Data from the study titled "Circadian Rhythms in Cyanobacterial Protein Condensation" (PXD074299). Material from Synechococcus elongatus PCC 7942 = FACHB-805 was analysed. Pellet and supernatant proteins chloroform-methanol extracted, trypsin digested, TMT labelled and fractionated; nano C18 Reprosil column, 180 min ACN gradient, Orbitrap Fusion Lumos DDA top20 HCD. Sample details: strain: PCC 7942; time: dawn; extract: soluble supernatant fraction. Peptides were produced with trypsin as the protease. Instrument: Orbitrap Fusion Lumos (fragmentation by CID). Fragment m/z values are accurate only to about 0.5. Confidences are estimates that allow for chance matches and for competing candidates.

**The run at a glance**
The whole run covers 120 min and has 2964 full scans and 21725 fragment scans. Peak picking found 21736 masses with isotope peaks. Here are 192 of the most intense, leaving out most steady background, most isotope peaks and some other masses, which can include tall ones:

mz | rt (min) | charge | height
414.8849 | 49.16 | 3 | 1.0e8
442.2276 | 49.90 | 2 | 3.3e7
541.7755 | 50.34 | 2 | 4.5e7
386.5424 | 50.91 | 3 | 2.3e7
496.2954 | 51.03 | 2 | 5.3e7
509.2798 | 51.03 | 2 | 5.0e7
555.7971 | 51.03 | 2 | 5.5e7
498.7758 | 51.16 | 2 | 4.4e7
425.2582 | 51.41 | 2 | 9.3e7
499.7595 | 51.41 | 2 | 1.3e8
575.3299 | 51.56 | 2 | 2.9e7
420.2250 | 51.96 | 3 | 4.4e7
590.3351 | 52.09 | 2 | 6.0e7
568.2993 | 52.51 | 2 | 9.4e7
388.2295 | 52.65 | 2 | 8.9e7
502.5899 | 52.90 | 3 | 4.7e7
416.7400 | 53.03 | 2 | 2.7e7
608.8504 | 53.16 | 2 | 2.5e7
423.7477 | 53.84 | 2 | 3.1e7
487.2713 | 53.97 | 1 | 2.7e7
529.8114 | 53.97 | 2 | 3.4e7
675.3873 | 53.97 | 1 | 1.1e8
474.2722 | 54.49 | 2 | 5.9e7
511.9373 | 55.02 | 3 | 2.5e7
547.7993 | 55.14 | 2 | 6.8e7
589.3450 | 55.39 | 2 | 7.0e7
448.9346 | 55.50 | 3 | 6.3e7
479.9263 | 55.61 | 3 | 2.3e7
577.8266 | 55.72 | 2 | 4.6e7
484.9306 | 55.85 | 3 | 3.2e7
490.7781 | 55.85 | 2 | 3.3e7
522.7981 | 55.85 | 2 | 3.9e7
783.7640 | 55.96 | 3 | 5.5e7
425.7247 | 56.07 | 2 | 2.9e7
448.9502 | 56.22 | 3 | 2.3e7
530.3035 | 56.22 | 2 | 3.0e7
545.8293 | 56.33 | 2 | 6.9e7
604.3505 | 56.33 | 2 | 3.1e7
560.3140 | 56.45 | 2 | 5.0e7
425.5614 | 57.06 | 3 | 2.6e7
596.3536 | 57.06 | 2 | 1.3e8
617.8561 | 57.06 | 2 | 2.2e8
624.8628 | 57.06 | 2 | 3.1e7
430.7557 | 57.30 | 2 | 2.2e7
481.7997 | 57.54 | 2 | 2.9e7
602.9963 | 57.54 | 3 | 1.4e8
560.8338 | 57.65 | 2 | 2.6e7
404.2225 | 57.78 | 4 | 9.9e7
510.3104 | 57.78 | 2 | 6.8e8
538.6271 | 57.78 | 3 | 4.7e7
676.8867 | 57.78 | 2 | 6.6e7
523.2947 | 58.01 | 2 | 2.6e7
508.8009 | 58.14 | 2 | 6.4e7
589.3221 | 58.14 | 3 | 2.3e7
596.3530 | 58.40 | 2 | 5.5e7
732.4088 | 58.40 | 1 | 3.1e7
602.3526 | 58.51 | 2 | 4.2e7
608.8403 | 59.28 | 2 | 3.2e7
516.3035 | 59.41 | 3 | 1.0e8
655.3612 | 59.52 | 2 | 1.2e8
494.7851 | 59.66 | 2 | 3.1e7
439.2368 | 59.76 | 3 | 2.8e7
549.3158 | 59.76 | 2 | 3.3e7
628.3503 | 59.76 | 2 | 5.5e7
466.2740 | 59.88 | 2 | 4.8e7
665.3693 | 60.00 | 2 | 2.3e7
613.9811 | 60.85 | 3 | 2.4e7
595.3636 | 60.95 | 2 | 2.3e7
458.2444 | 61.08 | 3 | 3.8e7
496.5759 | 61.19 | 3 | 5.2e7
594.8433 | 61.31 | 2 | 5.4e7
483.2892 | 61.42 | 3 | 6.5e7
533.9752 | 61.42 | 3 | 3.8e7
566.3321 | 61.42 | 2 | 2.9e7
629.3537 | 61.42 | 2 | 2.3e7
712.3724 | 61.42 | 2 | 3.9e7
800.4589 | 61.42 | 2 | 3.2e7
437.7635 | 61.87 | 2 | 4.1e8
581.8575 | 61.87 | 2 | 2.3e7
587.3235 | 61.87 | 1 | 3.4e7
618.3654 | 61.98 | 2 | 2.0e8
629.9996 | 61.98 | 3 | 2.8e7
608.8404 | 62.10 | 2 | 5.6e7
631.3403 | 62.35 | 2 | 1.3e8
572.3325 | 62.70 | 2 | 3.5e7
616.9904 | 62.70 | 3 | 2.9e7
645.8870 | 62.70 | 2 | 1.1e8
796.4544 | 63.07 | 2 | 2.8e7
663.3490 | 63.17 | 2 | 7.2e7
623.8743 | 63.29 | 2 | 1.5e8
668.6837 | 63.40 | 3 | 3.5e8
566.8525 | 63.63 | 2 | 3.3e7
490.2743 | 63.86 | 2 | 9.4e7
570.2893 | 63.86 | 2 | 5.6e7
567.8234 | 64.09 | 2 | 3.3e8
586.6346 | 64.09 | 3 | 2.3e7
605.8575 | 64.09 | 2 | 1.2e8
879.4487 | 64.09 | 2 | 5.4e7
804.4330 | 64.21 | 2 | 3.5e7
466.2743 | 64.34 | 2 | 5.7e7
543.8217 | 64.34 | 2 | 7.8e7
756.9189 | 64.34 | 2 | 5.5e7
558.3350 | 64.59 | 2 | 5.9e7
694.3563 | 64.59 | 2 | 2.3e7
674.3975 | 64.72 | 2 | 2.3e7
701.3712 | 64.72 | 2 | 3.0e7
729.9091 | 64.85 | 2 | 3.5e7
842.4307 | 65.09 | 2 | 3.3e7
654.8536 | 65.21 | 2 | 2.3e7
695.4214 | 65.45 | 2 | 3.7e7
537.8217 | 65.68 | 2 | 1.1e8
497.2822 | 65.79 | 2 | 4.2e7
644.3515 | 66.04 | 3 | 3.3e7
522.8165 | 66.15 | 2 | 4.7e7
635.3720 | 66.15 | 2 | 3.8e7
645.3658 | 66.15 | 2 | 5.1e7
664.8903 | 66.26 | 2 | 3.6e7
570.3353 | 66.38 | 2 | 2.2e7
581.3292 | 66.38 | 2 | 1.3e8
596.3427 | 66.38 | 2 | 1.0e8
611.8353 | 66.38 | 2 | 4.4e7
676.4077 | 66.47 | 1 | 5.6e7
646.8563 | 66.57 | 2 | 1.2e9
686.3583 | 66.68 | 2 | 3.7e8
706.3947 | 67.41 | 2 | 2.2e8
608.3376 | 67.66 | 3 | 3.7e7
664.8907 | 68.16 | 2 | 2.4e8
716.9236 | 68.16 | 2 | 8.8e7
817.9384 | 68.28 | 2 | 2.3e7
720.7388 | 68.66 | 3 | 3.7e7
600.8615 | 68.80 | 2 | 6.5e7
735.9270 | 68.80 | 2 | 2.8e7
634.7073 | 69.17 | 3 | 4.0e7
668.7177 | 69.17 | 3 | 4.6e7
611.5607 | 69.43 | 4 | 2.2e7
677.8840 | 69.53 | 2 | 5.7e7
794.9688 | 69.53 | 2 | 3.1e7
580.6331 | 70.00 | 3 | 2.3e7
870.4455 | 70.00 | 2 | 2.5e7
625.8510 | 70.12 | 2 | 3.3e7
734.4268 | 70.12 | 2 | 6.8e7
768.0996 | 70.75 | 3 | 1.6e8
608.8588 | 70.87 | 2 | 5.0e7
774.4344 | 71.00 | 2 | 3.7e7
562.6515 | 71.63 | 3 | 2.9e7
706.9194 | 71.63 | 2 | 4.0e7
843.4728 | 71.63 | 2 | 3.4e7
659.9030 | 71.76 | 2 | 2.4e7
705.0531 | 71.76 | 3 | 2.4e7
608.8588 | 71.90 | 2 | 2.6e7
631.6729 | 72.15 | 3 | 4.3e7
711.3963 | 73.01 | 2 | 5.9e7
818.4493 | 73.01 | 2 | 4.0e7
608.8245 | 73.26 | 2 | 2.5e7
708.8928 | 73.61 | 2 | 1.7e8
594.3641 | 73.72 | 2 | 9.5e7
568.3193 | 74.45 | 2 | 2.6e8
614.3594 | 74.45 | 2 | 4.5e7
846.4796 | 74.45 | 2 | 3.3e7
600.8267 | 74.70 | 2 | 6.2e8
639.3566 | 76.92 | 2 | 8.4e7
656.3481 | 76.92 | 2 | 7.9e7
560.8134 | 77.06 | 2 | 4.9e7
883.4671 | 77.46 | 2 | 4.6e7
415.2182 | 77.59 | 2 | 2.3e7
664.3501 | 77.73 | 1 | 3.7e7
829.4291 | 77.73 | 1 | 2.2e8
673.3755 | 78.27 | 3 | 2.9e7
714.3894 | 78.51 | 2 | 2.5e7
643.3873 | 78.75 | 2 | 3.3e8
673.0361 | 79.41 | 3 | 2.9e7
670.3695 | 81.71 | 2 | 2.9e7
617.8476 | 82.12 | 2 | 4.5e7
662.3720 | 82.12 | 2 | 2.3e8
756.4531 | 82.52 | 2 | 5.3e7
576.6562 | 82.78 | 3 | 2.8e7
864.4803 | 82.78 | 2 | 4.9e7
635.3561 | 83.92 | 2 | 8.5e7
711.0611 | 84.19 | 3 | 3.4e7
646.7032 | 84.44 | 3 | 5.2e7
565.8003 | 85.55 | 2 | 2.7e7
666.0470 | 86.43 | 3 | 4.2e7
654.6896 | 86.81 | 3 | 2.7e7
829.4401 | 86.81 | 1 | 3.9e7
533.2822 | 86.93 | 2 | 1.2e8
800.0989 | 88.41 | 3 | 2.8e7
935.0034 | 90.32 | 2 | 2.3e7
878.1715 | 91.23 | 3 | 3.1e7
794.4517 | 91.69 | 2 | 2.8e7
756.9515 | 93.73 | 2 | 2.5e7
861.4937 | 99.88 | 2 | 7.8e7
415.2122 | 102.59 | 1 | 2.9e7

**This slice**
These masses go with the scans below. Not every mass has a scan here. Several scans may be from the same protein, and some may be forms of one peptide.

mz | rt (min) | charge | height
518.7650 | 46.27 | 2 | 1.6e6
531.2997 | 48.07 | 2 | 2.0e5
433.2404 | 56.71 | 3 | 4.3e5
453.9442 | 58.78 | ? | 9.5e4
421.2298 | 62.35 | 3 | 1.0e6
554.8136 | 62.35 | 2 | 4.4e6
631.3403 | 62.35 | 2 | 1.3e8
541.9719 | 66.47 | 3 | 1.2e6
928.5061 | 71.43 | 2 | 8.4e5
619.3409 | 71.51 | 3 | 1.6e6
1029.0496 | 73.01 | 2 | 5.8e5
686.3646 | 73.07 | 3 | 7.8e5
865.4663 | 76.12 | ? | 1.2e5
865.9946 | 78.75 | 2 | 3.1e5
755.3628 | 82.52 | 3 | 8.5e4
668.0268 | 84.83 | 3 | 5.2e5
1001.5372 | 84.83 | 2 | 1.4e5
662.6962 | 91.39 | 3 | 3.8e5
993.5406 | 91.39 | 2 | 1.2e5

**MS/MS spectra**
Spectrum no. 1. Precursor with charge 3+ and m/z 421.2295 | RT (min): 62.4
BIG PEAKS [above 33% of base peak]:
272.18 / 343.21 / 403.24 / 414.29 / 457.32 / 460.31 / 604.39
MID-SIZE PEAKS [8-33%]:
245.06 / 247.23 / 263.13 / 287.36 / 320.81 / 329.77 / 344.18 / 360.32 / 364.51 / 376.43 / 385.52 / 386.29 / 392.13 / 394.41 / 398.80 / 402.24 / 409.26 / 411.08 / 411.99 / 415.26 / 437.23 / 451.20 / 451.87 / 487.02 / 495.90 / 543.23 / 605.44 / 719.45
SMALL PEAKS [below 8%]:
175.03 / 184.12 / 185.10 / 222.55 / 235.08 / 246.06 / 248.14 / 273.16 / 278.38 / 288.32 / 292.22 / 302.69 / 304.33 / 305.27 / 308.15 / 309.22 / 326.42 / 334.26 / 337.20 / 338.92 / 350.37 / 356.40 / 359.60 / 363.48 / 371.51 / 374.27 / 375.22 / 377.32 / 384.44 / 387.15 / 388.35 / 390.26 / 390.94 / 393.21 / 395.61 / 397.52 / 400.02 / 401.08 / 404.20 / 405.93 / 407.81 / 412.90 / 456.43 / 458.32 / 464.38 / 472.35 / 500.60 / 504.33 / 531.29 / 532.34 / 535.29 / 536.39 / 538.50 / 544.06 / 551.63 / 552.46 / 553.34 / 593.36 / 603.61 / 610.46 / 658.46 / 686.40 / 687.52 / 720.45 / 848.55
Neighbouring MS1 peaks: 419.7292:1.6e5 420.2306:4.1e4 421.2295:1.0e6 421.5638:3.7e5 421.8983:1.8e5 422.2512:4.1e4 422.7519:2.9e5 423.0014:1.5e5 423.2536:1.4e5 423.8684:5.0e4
Best hit: (tmt)-GVAFDEAAPR
P(correct): 0.99
Lower-ranked matches: none found
Source protein: Transcriptional regulator AbrB (Synpcc7942_1969, Q31LS0)
Assigned peaks:
b7(2+): 460.31
y3: 343.21
y4: 414.29
b4: 604.39
b3: 457.32
y7(2+): 403.24
y2: 272.18
y6(2+): 329.77
b8(2+): 495.90
b5: 719.45
y5: 543.23
y5-H2O(2+): 263.13
y6-H2O(2+): 320.81
y4 isotope: 415.26
b5(2+): 360.32
b8-H2O(2+): 487.02
y7-H2O(2+): 394.41
b1: 287.36
b4 isotope: 605.44
b3 isotope: 458.32
b6: 848.55
b5 isotope: 720.45
y5 isotope: 544.06

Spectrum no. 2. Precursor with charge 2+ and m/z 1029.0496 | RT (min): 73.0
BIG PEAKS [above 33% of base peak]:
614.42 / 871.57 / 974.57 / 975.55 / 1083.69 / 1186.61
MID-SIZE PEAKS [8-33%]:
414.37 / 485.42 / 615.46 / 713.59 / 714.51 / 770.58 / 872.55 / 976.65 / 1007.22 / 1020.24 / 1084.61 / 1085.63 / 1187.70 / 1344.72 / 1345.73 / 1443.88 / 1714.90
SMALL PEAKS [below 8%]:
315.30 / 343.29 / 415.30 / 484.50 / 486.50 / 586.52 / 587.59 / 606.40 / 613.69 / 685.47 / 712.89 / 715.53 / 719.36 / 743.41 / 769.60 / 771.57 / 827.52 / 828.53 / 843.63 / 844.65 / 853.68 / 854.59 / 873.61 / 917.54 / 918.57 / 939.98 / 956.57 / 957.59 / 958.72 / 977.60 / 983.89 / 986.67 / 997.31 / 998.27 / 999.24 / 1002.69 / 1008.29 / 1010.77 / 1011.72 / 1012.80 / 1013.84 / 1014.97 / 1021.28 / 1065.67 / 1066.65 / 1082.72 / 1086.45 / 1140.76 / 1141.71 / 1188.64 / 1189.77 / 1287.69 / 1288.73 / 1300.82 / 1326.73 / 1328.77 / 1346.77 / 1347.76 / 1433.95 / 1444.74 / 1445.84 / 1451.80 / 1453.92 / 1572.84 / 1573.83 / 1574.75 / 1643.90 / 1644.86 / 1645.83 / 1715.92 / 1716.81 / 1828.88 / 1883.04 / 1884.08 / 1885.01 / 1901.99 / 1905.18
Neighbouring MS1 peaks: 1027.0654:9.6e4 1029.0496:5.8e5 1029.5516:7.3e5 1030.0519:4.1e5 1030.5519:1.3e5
Best hit: (tmt)-IAAEVGTPDGPTIC(cam)SLAR
P(correct): 0.99
Lower-ranked matches: none found
Source protein: 2-isopropylmalate synthase (leuA, Q31NC9)
Assigned peaks:
y9: 974.57
b9: 1083.69
y9 isotope: 975.55
b4: 614.42
b7: 871.57
y11: 1186.61
b9 isotope: 1084.61
y13: 1344.72
b5: 713.59
y11 isotope: 1187.70
y13 isotope: 1345.73
b6: 770.58
parent-H2O(2+): 1020.24
b7 isotope: 872.55
y14: 1443.88
b3: 485.42
b2: 414.37
b4 isotope: 615.46
b5 isotope: 714.51
y17: 1714.90
y14 isotope: 1444.74
y17 isotope: 1715.92
y12: 1287.69
b6 isotope: 771.57
y5: 606.40
b1: 343.29
y16 isotope: 1644.86
b9-H2O: 1065.67
b7-H2O: 853.68
y16: 1643.90
y15: 1572.84
a7: 843.63
a4: 586.52
y9-NH3: 957.59
y15 isotope: 1573.83
y12 isotope: 1288.73
b3 isotope: 486.50
a1: 315.30
b17: 1883.04
a5: 685.47
y13-H2O: 1326.73
y8: 917.54
y9-H2O: 956.57
b17 isotope: 1884.08
b10: 1140.76
b2 isotope: 415.30
y9-NH3 isotope: 958.72

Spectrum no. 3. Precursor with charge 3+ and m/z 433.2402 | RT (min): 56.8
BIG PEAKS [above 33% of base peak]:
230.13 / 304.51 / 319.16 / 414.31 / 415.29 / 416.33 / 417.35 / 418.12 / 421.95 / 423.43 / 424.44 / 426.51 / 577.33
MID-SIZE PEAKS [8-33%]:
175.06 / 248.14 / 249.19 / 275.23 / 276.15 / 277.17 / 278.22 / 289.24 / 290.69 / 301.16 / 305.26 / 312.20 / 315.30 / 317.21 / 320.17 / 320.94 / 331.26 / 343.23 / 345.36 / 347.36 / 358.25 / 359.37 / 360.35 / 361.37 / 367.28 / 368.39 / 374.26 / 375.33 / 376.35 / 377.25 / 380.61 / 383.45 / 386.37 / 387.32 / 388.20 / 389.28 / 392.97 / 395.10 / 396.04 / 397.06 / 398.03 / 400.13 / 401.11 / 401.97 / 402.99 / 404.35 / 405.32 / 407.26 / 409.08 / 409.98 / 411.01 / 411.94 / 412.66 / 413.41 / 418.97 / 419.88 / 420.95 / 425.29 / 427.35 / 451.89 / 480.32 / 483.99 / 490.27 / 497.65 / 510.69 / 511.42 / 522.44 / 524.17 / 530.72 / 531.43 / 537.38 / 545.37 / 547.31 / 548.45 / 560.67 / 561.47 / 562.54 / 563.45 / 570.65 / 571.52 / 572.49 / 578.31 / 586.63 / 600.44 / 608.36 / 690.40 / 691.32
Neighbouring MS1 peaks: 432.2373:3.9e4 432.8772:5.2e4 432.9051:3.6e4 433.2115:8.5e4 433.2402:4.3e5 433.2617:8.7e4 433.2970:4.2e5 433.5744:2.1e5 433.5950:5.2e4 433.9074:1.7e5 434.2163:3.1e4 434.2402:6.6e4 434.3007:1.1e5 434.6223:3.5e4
Best hit: (tmt)-HLQLSGEER
P(correct): 0.99
Lower-ranked matches: none found
Source protein: Acyltransferase (Synpcc7942_1559, Q31MY0)
Assigned peaks:
y5: 577.33
y6: 690.40
y7(2+): 409.98
y4: 490.27
b1: 367.28
b2: 480.32
y1: 175.06
b8(2+): 562.54
b3: 608.36
y5 isotope: 578.31

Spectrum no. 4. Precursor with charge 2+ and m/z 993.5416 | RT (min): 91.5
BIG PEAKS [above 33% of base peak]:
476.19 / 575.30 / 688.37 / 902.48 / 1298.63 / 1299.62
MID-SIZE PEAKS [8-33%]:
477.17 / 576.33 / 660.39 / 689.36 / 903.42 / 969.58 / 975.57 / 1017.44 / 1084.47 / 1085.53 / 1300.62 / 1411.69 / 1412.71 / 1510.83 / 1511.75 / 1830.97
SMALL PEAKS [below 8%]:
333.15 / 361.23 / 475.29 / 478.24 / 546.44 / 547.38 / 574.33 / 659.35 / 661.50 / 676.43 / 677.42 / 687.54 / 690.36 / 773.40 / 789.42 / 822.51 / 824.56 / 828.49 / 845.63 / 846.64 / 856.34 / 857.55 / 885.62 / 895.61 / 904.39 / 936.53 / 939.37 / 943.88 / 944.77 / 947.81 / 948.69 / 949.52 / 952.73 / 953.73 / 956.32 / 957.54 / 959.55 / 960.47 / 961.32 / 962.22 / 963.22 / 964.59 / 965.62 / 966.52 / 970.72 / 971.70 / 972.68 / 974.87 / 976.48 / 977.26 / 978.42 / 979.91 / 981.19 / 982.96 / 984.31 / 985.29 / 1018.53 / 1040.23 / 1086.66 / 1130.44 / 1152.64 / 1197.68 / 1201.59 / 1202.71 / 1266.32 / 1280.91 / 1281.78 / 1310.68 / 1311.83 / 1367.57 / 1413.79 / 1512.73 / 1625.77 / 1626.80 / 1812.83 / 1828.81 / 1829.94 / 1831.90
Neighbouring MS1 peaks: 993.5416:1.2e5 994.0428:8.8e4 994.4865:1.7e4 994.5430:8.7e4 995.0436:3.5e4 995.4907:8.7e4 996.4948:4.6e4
Best hit: (tmt)-MDVIPAIDLLGGQC(cam)VR
P(correct): 0.99
Lower-ranked matches: none found
Source protein: 1-(5-phosphoribosyl)-5-[(5-phosphoribosylamino)methylideneamino] imidazole-4-carboxamide isomerase (hisA, Q8GJM0)
Assigned peaks:
y12: 1298.63
b4: 688.37
y12 isotope: 1299.62
b2: 476.19
b3: 575.30
y8: 902.48
b8: 1084.47
y14: 1510.83
b4 isotope: 689.36
y8 isotope: 903.42
y13: 1411.69
y14 isotope: 1511.75
b8 isotope: 1085.53
b3 isotope: 576.33
a4: 660.39
y13 isotope: 1412.71
b2 isotope: 477.17
y9: 1017.44
b7: 969.58
a3: 547.38
y6: 676.43
b1: 361.23
y15 isotope: 1626.80
y9 isotope: 1018.53
y7: 789.42
y15: 1625.77
b10: 1310.68
y11: 1201.59
b9: 1197.68
b10 isotope: 1311.83
y6-NH3: 659.35
y11 isotope: 1202.71
a1: 333.15
y6 isotope: 677.42
a6: 828.49

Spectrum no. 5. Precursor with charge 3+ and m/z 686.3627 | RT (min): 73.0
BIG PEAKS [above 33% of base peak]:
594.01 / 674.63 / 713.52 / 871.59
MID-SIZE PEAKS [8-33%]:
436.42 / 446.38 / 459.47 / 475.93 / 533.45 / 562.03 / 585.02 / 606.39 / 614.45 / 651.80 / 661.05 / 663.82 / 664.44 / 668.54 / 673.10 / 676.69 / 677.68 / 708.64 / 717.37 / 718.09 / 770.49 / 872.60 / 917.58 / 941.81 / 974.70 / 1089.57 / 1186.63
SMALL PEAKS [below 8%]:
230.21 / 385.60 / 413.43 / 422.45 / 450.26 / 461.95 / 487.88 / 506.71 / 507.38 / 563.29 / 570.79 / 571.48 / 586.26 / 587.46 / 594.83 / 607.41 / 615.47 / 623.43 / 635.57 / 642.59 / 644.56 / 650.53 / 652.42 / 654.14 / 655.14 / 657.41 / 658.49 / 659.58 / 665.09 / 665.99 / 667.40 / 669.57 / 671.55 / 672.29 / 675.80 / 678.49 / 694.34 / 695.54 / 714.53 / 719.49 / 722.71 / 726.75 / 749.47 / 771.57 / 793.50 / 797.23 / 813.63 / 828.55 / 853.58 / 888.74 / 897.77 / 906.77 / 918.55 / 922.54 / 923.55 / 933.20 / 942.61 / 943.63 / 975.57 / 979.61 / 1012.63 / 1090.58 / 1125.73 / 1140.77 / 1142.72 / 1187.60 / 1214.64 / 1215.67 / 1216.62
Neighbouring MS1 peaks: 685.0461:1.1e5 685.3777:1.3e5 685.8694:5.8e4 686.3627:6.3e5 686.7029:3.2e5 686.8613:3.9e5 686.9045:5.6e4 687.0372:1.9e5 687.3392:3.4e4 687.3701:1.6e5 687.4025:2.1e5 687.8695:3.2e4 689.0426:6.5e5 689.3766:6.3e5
The same neutral mass as scan 2, in a different charge state and at about the same time. The peaks in common include scan 2's b5, b6, b7, b10, y5, y8, y9 and y11.
Best hit: (tmt)-IAAEVGTPDGPTIC(cam)SLAR
P(correct): 0.90
Lower-ranked matches: none found
Source protein: 2-isopropylmalate synthase (leuA, Q31NC9)
Assigned peaks:
y11(2+): 594.01
b7: 871.59
b5: 713.52
y5: 606.39
b4: 614.45
b10-H2O(2+): 562.03
y11-H2O(2+): 585.02
b9-H2O(2+): 533.45
y8: 917.58
b13-H2O(2+): 717.37
b7 isotope: 872.60
b7(2+): 436.42
y11: 1186.63
y10: 1089.57
y8(2+): 459.47
b6: 770.49
y13(2+): 673.10
b12-H2O(2+): 661.05
y9: 974.70
y4: 446.38
y9(2+): 487.88
b5 isotope: 714.53
y11 isotope: 1187.60
y6: 719.49
y5 isotope: 607.41
b4 isotope: 615.47
y8 isotope: 918.55
y10 isotope: 1090.58
y9 isotope: 975.57
b7-H2O: 853.58
b6 isotope: 771.57
b10: 1140.77

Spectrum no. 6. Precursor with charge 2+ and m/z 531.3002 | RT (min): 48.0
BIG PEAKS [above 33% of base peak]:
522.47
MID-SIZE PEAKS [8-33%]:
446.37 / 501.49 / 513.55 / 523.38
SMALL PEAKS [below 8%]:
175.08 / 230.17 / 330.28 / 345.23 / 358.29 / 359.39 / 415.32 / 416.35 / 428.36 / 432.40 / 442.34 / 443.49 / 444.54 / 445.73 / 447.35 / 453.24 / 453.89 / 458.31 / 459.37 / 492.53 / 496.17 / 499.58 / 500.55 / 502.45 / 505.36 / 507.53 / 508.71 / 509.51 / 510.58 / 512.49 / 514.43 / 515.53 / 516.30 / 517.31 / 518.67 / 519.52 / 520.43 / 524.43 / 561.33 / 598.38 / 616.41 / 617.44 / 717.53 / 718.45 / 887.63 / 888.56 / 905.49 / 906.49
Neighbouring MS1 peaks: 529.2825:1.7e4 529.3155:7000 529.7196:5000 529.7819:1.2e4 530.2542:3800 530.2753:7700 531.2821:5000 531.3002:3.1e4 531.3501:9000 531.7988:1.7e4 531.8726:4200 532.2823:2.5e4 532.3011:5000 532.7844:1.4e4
Best hit: (tmt)-DRDTVAR
P(correct): 0.90
Lower-ranked matches: none found
Source protein: 1-(5-phosphoribosyl)-5-[(5-phosphoribosylamino)methylideneamino] imidazole-4-carboxamide isomerase (hisA, Q8GJM0)
Assigned peaks:
parent-H2O(2+): 522.47
b2: 501.49
y4: 446.37
b3: 616.41
b6: 887.63
y5: 561.33
y4 isotope: 447.35
b2 isotope: 502.45
b3 isotope: 617.44
b6 isotope: 888.56

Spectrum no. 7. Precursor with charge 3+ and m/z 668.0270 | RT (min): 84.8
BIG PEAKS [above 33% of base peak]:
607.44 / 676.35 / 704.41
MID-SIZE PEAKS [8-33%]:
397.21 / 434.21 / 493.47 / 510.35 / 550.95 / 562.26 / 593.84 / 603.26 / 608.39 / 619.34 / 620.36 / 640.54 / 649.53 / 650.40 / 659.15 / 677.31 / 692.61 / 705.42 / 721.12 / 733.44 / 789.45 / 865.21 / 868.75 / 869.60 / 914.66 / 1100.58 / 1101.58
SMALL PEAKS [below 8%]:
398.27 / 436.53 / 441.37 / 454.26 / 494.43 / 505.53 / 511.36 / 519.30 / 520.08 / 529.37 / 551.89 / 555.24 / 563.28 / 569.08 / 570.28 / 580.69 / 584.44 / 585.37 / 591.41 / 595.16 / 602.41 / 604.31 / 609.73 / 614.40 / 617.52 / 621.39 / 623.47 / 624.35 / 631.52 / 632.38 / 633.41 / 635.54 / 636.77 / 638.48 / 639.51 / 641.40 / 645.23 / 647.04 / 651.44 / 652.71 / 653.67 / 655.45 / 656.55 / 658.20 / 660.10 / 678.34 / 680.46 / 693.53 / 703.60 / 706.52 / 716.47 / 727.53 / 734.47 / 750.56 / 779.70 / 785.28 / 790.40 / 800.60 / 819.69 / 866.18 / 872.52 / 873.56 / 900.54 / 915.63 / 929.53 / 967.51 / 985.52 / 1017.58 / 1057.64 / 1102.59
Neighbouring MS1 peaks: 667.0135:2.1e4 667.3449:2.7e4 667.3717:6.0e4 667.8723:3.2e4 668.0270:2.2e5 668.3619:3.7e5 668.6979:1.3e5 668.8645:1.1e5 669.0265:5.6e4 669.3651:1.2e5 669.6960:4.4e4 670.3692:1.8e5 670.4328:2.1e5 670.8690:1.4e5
Relative to scan 4, this peptide measures about 15.99 Da heavier. Recurring here: scan 4's y6, y7 and y9. Moved by the same mass: that scan's b3 to 591.41, b4 to 704.41, b7 to 985.52, b8 to 1100.58.
Best hit: (tmt)-M(ox)DVIPAIDLLGGQC(cam)VR
P(correct): 0.99
Lower-ranked matches: none found
Source protein: 1-(5-phosphoribosyl)-5-[(5-phosphoribosylamino)methylideneamino] imidazole-4-carboxamide isomerase (hisA, Q8GJM0)
Assigned peaks:
b9(2+): 607.44
y6: 676.35
b4: 704.41
y5: 619.34
b8(2+): 550.95
y6 isotope: 677.31
b11(2+): 692.61
b8: 1100.58
b15(2+): 914.66
b4 isotope: 705.42
b14(2+): 865.21
y5 isotope: 620.36
y7: 789.45
y3: 434.21
b7(2+): 493.47
y4: 562.26
b8 isotope: 1101.58
b12(2+): 721.12
b6: 872.52
y7 isotope: 790.40
b7: 985.52
b3: 591.41
y9: 1017.58
b6 isotope: 873.56

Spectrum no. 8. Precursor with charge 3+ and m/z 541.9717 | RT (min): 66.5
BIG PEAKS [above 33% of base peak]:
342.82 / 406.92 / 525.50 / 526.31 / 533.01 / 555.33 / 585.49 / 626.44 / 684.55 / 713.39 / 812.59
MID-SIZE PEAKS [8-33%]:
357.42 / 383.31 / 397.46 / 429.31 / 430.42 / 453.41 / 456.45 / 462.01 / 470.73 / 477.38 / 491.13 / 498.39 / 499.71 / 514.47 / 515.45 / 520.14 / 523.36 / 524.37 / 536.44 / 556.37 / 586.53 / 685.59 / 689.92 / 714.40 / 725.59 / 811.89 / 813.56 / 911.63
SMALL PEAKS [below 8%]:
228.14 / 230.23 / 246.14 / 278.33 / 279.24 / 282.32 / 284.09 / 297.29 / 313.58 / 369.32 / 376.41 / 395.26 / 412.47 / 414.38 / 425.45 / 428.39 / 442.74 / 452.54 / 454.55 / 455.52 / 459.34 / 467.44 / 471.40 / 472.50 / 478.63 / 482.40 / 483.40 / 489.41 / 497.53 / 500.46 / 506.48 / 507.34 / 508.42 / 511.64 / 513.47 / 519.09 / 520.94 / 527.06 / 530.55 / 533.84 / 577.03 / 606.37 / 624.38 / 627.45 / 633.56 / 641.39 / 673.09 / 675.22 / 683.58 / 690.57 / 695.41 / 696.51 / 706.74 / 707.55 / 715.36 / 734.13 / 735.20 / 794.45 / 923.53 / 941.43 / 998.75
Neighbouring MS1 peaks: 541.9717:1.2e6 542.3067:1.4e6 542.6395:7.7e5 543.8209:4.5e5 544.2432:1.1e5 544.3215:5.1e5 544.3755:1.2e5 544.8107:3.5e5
Best hit: (tmt)-LELVQVSAGDHAR
P(correct): 0.99
Lower-ranked matches: none found
Source protein: 2-isopropylmalate synthase (leuA, Q31NC9)
Assigned peaks:
b5 or y8: 812.59
y7: 713.39
y5: 555.33
b3: 585.49
b4: 684.55
y8(2+): 406.92
b4(2+): 342.82
y6: 626.44
b6(2+): 456.45
y7 isotope: 714.40
b7-H2O(2+): 491.13
y7(2+): 357.42
b4 isotope: 685.59
y4: 498.39
parent-H2O(3+): 536.44
y9-H2O(2+): 462.01
y5 isotope: 556.37
b3 isotope: 586.53
y3: 383.31
b6: 911.63
y9(2+): 470.73
b11(2+): 689.92
b12(2+): 725.59
y6 isotope: 627.45
y12(2+): 641.39
b7: 998.75

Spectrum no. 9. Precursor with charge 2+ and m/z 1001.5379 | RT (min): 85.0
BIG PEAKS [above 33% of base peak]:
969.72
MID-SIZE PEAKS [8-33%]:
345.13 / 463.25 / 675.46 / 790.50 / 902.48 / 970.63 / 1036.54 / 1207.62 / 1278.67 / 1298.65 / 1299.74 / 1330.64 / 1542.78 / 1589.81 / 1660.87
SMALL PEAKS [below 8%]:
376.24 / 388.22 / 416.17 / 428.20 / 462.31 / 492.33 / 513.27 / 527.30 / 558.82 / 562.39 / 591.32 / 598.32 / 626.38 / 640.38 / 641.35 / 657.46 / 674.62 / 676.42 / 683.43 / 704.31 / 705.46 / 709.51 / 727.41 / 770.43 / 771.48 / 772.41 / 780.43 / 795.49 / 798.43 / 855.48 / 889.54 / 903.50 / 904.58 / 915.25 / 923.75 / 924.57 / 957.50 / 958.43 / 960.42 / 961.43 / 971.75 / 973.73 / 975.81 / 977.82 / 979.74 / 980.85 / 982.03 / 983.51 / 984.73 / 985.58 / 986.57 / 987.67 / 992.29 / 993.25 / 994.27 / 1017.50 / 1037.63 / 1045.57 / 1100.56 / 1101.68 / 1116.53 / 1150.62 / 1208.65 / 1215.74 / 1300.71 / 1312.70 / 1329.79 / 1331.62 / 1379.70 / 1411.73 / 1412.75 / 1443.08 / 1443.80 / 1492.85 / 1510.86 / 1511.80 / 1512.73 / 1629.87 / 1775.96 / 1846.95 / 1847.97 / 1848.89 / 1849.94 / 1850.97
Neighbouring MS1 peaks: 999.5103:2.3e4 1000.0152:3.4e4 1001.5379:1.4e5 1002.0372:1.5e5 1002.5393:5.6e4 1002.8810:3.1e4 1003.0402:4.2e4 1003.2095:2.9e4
Same neutral mass as scan 7, in a different charge state and at about the same time. Shared peaks include scan 7's b3, b4, b8 and y4.
Best hit: (tmt)-M(ox)DVIPAIDLLGGQC(cam)VR
P(correct): 0.90
Lower-ranked matches: none found
Source protein: 1-(5-phosphoribosyl)-5-[(5-phosphoribosylamino)methylideneamino] imidazole-4-carboxamide isomerase (hisA, Q8GJM0)
Assigned peaks:
y12: 1298.65
y8: 902.48
y12 isotope: 1299.74
y3-H2O: 416.17
b4: 704.31
y8 isotope: 903.50
y4: 562.39
y14: 1510.86
b8: 1100.56
b3: 591.32
a7: 957.50
y13: 1411.73
b4 isotope: 705.46
y14 isotope: 1511.80
b8 isotope: 1101.68
y13 isotope: 1412.75

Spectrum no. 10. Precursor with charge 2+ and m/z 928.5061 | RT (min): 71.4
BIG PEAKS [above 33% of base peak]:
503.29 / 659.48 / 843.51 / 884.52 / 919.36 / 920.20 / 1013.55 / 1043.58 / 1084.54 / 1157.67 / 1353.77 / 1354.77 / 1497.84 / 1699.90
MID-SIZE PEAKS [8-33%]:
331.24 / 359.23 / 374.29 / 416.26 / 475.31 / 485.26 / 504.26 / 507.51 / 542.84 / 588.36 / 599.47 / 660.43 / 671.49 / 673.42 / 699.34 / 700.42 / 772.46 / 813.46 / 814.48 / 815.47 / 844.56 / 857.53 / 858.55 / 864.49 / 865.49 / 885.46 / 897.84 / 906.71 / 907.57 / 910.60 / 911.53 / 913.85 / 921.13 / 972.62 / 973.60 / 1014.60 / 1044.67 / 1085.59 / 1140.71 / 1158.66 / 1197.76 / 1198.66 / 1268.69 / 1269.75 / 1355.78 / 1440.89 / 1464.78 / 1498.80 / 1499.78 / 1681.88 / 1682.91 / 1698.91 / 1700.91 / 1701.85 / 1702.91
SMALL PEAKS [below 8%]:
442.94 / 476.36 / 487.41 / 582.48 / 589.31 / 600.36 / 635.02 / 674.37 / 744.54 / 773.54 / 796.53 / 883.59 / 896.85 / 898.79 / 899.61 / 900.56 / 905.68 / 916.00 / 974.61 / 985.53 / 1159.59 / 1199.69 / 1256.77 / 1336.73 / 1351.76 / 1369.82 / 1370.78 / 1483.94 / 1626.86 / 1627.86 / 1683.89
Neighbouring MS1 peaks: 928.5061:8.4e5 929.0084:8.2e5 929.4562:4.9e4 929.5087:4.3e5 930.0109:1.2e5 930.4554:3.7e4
Best hit: (tmt)-EGSPVNAEAIATIAQR
P(correct): 0.99
Lower-ranked matches: none found
Source protein: 1-(5-phosphoribosyl)-5-[(5-phosphoribosylamino)methylideneamino] imidazole-4-carboxamide isomerase (hisA, Q8GJM0)
Assigned peaks:
y13: 1353.77
y13 isotope: 1354.77
b3: 503.29
parent-H2O(2+): 919.36
y8: 843.51
b8: 1013.55
y11: 1157.67
y6: 659.48
y15: 1497.84
b9: 1084.54
b7: 884.52
y10: 1043.58
a3: 475.31
b5: 699.34
b6: 813.46
y8 isotope: 844.56
y15 isotope: 1498.80
b10: 1197.76
b11: 1268.69
y7: 772.46
b1: 359.23
y9: 972.62
y11 isotope: 1158.66
y5: 588.36
b9 isotope: 1085.59
b2: 416.26
a5: 671.49
b8 isotope: 1014.60
b10 isotope: 1198.66
b3 isotope: 504.26
y10 isotope: 1044.67
b15 isotope: 1682.91
y9 isotope: 973.60
y6 isotope: 660.43
y14: 1440.89
b15: 1681.88
b3-H2O: 485.26
b7 isotope: 885.46
b13-H2O: 1464.78
b5 isotope: 700.42
a1: 331.24
b11 isotope: 1269.75
y3: 374.29
y4: 487.41
y7 isotope: 773.54
y13-NH3: 1336.73
b12: 1369.82
y5 isotope: 589.31
y12: 1256.77
b4: 600.36
b12-H2O: 1351.76
b6-NH3: 796.53
a8: 985.53
b12 isotope: 1370.78

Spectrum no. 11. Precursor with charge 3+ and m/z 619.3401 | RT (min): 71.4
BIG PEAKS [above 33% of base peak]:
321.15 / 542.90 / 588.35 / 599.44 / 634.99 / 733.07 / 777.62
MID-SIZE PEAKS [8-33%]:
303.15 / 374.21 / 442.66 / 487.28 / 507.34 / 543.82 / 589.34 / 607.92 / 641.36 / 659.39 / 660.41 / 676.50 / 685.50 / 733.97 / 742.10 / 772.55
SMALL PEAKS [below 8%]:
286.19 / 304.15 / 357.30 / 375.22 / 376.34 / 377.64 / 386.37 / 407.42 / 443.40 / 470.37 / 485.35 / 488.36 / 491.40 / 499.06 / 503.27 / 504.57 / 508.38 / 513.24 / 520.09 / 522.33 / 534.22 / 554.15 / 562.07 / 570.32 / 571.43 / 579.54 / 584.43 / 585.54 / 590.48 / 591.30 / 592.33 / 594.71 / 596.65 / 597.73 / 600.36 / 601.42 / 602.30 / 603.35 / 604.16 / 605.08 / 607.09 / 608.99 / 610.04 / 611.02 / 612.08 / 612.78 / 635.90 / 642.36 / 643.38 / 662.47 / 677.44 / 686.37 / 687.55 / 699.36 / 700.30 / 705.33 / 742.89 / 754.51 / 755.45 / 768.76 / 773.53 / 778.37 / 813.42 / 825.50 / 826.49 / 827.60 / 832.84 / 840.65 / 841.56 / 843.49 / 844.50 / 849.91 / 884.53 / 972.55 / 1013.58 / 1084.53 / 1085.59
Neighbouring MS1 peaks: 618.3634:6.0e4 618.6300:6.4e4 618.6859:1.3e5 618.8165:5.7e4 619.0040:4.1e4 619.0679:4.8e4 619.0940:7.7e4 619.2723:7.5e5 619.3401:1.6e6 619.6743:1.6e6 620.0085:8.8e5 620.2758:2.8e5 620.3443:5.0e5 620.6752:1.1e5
The same neutral mass as scan 10, at another charge and at about the same time. Recurring here: scan 10's b9, y3, y4, y5, y6, y7, y8 and y9.
Best hit: (tmt)-EGSPVNAEAIATIAQR
P(correct): 0.99
Lower-ranked matches: none found
Source protein: 1-(5-phosphoribosyl)-5-[(5-phosphoribosylamino)methylideneamino] imidazole-4-carboxamide isomerase (hisA, Q8GJM0)
Assigned peaks:
b13-H2O(2+): 733.07
b9(2+): 542.90
b10(2+): 599.44
b14(2+): 777.62
y5: 588.35
b11(2+): 634.99
y3: 374.21
y6: 659.39
b12(2+): 685.50
b8(2+): 507.34
y4: 487.28
y2: 303.15
b13(2+): 742.10
y7: 772.55
y6-H2O: 641.36
b12-H2O(2+): 676.50
y5 isotope: 589.34
b7(2+): 442.66
y6 isotope: 660.41
y3 isotope: 375.22
b9: 1084.53
b5: 699.36
y4 isotope: 488.36
y8: 843.49
y7 isotope: 773.53
b9 isotope: 1085.59
b3: 503.27
b6: 813.42
y8 isotope: 844.50
b5 isotope: 700.30
y9: 972.55

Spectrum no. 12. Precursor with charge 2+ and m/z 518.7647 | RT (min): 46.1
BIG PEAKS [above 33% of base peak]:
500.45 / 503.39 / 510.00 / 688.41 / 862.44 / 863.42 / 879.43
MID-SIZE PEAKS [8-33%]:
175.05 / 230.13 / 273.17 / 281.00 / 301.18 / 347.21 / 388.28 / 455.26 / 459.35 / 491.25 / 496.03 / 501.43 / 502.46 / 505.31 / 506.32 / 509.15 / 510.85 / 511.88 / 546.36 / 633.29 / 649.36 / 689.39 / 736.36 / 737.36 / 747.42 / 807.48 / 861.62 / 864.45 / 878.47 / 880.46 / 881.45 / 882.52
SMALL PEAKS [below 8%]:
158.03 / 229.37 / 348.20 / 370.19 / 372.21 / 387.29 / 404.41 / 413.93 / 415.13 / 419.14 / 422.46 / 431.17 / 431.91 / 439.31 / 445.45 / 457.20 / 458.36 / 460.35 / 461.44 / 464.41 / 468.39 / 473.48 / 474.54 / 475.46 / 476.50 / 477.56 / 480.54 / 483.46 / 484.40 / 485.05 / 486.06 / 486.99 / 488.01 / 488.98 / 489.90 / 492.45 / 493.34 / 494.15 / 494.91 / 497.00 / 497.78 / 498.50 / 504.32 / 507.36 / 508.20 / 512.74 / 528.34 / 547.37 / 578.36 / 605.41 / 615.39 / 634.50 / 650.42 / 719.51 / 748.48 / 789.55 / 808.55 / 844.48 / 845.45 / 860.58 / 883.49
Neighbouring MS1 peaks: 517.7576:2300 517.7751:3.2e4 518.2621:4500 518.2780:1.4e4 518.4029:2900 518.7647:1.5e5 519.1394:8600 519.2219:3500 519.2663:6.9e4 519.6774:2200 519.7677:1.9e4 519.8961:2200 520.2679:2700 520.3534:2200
Best hit: (tmt)-ASASSNDR
P(correct): 0.99
Lower-ranked matches: none found
Source protein: 2-isopropylmalate synthase (leuA, Q31NC9)
Assigned peaks:
parent-H2O(2+): 510.00
b7: 862.44
b7 isotope: 863.42
y1: 175.05
y7: 736.36
b3: 459.35
b4: 546.36
b5: 633.29
y2-NH3 or a1: 273.17
b1: 301.18
y6: 649.36
b2: 388.28
b6: 747.42
y7 isotope: 737.36
y4: 491.25
y5: 578.36
b3 isotope: 460.35
b7-NH3: 845.45
b7-H2O: 844.48
b4 isotope: 547.37
b6 isotope: 748.48
b5-H2O: 615.39
b2-H2O: 370.19
b4-H2O: 528.34
y6 isotope: 650.42

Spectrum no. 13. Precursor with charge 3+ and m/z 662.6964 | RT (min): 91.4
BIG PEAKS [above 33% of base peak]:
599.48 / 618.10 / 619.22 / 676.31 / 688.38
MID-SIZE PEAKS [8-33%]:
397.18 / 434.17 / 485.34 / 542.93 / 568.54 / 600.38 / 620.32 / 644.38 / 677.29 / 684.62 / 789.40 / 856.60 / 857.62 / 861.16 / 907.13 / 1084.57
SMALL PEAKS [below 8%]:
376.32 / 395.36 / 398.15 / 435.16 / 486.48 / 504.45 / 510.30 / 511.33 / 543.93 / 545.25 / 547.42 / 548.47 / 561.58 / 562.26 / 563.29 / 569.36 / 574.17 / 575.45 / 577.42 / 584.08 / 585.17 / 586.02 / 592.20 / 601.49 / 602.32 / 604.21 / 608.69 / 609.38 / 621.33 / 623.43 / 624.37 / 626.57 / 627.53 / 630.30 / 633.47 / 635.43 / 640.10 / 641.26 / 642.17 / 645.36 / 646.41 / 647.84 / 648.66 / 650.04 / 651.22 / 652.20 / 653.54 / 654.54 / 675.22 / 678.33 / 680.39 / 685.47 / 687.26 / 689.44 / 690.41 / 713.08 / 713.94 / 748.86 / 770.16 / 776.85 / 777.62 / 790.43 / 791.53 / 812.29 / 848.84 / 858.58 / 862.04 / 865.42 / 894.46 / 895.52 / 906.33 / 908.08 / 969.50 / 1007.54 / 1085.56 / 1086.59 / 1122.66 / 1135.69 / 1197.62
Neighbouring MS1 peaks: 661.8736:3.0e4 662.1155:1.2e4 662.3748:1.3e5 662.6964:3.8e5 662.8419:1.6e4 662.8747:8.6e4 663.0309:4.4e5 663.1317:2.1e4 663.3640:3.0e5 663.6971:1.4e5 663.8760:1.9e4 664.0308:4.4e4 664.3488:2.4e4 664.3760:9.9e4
Same neutral mass as scan 4, at another charge and at about the same time. The peaks in common include scan 4's b4, b7, b8, b9, y6 and y7.
Best hit: (tmt)-MDVIPAIDLLGGQC(cam)VR
P(correct): 0.99
Lower-ranked matches: none found
Source protein: 1-(5-phosphoribosyl)-5-[(5-phosphoribosylamino)methylideneamino] imidazole-4-carboxamide isomerase (hisA, Q8GJM0)
Assigned peaks:
b9(2+): 599.48
y6: 676.31
b4: 688.38
b8(2+): 542.93
y6 isotope: 677.29
b11(2+): 684.62
b8: 1084.57
y7: 789.40
y3: 434.17
b7(2+): 485.34
b6: 856.60
b4 isotope: 689.44
b8 isotope: 1085.56
y4: 562.26
b7: 969.50
y7 isotope: 790.43
y4-NH3: 545.25
y4 isotope: 563.29
y3 isotope: 435.16
b9: 1197.62

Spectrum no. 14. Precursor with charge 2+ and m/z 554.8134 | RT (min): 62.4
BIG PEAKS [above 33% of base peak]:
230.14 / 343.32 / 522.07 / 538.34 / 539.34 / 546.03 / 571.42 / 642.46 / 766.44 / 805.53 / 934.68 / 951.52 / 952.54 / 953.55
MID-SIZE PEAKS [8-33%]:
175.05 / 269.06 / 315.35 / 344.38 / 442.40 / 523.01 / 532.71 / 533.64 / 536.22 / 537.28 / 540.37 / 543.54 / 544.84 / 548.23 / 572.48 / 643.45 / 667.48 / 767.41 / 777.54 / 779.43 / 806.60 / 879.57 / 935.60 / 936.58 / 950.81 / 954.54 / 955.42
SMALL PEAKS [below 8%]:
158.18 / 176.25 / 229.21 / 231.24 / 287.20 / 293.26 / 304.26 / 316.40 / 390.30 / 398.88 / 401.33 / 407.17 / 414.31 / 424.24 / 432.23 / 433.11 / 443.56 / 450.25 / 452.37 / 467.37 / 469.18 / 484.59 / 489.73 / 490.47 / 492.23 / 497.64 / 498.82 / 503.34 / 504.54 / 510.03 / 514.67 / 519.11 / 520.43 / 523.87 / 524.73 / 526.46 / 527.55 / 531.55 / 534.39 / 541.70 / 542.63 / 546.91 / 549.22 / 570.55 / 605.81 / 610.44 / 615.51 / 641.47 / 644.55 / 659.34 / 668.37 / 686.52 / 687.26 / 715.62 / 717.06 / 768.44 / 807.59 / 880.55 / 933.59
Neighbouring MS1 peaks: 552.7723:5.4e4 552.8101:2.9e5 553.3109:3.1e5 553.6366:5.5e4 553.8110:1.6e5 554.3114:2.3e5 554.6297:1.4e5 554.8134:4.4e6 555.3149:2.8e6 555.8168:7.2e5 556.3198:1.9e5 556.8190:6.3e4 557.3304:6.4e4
Best hit: (tmt)-IVEAYER
P(correct): 0.99
Lower-ranked matches: none found
Source protein: PhoH-like protein (Synpcc7942_1775, Q31MB4)
Assigned peaks:
y4: 538.34
b3: 571.42
b6: 934.68
y6: 766.44
b4: 642.46
b5: 805.53
parent-H2O(2+): 546.03
b1: 343.32
y4 isotope: 539.34
y1: 175.05
b2: 442.40
y6 isotope: 767.41
b3 isotope: 572.48
b6 isotope: 935.60
b5 isotope: 806.60
b4 isotope: 643.45
a1: 315.35
a3: 543.54
y5: 667.48
a5: 777.54
y2-NH3: 287.20
b2 isotope: 443.56
y3: 467.37
y3-NH3: 450.25
a2: 414.31
y5 isotope: 668.37
y2: 304.26
y1-NH3: 158.18

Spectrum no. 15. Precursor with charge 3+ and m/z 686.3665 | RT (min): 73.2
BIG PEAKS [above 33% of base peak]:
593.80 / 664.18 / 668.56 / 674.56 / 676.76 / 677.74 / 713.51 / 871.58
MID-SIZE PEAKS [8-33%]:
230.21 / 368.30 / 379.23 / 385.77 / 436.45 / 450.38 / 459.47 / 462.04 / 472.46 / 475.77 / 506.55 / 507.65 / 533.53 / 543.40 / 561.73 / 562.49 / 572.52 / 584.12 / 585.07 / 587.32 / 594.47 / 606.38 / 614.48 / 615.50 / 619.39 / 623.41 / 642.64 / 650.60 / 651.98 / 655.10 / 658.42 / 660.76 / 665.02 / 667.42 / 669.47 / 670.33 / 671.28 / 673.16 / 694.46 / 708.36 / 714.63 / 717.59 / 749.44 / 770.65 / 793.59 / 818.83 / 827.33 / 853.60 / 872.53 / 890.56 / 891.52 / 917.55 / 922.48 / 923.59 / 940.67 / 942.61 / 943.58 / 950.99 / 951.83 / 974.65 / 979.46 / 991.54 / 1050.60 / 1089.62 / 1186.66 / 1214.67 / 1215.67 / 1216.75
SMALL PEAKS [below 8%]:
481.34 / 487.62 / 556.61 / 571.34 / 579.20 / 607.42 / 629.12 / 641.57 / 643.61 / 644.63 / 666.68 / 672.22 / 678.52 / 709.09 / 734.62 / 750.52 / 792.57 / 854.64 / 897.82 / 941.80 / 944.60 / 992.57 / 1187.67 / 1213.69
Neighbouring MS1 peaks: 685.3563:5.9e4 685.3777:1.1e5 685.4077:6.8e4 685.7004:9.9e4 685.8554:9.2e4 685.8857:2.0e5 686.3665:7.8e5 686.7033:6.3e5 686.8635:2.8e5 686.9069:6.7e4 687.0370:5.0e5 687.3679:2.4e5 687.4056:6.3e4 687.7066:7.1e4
Same neutral mass as scan 2, in a different charge state and at about the same time. Recurring here: scan 2's b4, b5, b7, y5, y8, y9 and y11.
Best hit: (tmt)-IAAEVGTPDGPTIC(cam)SLAR
P(correct): 0.90
Lower-ranked matches: none found
Source protein: 2-isopropylmalate synthase (leuA, Q31NC9)
Assigned peaks:
y11(2+): 593.80
b7: 871.58
b5: 713.51
b13-H2O(2+): 717.59
y5: 606.38
b4: 614.48
b9-H2O(2+): 533.53
y11: 1186.66
b7 isotope: 872.53
y8: 917.55
y13(2+): 673.16
y8(2+): 459.47
y10: 1089.62
b11(2+): 619.39
a8: 940.67
b7-H2O: 853.60
y9: 974.65
b5 isotope: 714.63
b4 isotope: 615.50
y5 isotope: 607.42
y12(2+): 644.63
y11 isotope: 1187.67
b7-H2O isotope: 854.64

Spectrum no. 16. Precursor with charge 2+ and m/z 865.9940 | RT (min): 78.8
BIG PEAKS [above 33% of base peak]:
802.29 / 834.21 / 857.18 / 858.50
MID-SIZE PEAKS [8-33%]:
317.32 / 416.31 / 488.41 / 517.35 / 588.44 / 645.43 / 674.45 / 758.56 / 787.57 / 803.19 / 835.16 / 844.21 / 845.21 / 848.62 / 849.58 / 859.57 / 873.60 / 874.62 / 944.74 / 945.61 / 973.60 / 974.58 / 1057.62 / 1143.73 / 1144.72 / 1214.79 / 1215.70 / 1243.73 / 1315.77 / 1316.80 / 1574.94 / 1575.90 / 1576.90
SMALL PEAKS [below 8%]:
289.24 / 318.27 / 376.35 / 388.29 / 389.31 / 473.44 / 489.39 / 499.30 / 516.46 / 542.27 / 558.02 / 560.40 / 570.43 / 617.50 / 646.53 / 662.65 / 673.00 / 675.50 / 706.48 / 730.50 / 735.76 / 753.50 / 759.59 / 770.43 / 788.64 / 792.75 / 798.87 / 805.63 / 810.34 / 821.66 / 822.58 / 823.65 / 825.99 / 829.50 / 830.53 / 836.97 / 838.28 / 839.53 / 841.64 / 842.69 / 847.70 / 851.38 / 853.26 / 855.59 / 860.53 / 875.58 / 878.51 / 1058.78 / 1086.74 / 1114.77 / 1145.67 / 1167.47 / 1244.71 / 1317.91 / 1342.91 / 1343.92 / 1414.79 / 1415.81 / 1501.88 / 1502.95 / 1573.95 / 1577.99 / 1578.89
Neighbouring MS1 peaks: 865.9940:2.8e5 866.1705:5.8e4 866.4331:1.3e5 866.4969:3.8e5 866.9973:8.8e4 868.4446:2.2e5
Best hit: (tmt)-SVTAGIDAIGEVTIR
P(correct): 0.99
Lower-ranked matches: none found
Source protein: 2-isopropylmalate synthase (leuA, Q31NC9)
Assigned peaks:
y8: 858.50
parent-H2O(2+): 857.18
b7: 873.60
y11: 1143.73
y8 isotope: 859.57
b2: 416.31
y4: 488.41
b6: 758.56
y9: 973.60
y13: 1315.77
b5: 645.43
b4: 588.44
b7 isotope: 874.62
y11 isotope: 1144.72
b11: 1243.73
b9: 1057.62
b8: 944.74
y6: 674.45
y13 isotope: 1316.80
y12: 1214.79
b3: 517.35
b1: 317.32
y9 isotope: 974.58
y12 isotope: 1215.70
y7: 787.57
b8 isotope: 945.61
b11 isotope: 1244.71
y14: 1414.79
b9 isotope: 1058.78
y6 isotope: 675.50
b5 isotope: 646.53
a2: 388.29
b3-H2O: 499.30
b6 isotope: 759.59
a6: 730.50
b4-H2O: 570.43
y8-NH3: 841.64
y14 isotope: 1415.81
b12: 1342.91
b7-H2O: 855.59
a4: 560.40
b12 isotope: 1343.92
y3: 389.31
y8-NH3 isotope: 842.69
y7 isotope: 788.64
b10: 1114.77
a1: 289.24
y7-NH3: 770.43

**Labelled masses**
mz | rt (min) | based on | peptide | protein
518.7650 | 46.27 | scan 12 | (tmt)-ASASSNDR | leuA
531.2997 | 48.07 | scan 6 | (tmt)-DRDTVAR | hisA
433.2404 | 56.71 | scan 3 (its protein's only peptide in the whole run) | (tmt)-HLQLSGEER | Acyltransferase (Q31MY0) (rests on one peptide)
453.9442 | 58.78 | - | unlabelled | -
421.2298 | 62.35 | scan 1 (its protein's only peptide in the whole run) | (tmt)-GVAFDEAAPR | Transcriptional regulator AbrB (Q31LS0) (rests on one peptide)
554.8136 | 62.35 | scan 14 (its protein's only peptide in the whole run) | (tmt)-IVEAYER | PhoH-like protein (Q31MB4) (rests on one peptide)
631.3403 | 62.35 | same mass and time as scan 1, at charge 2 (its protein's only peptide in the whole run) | (tmt)-GVAFDEAAPR | Transcriptional regulator AbrB (Q31LS0) (rests on one peptide)
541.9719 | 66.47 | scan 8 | (tmt)-LELVQVSAGDHAR | leuA
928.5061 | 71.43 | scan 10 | (tmt)-EGSPVNAEAIATIAQR | hisA
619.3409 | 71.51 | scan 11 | (tmt)-EGSPVNAEAIATIAQR | hisA
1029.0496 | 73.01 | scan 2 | (tmt)-IAAEVGTPDGPTIC(cam)SLAR | leuA
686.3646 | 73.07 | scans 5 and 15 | (tmt)-IAAEVGTPDGPTIC(cam)SLAR | leuA
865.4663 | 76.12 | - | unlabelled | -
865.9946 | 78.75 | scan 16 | (tmt)-SVTAGIDAIGEVTIR | leuA
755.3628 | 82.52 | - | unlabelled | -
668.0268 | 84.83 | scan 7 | (tmt)-M(ox)DVIPAIDLLGGQC(cam)VR | hisA
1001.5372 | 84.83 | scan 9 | (tmt)-M(ox)DVIPAIDLLGGQC(cam)VR | hisA
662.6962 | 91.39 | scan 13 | (tmt)-MDVIPAIDLLGGQC(cam)VR | hisA
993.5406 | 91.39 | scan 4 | (tmt)-MDVIPAIDLLGGQC(cam)VR | hisA

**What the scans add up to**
- Scans 2, 5, 8, 12, 15 and 16: 4 peptides of 2-isopropylmalate synthase (leuA, Q31NC9). These scans cover residues 2-9, 66-83, 411-423 and 472-486 of its 540 residues.
- Scans 4, 6, 7, 9, 10, 11 and 13: 3 peptides of 1-(5-phosphoribosyl)-5-[(5-phosphoribosylamino)methylideneamino] imidazole-4-carboxamide isomerase (hisA, Q8GJM0). These scans cover residues 1-16, 57-72 and 85-91 of its 256 residues.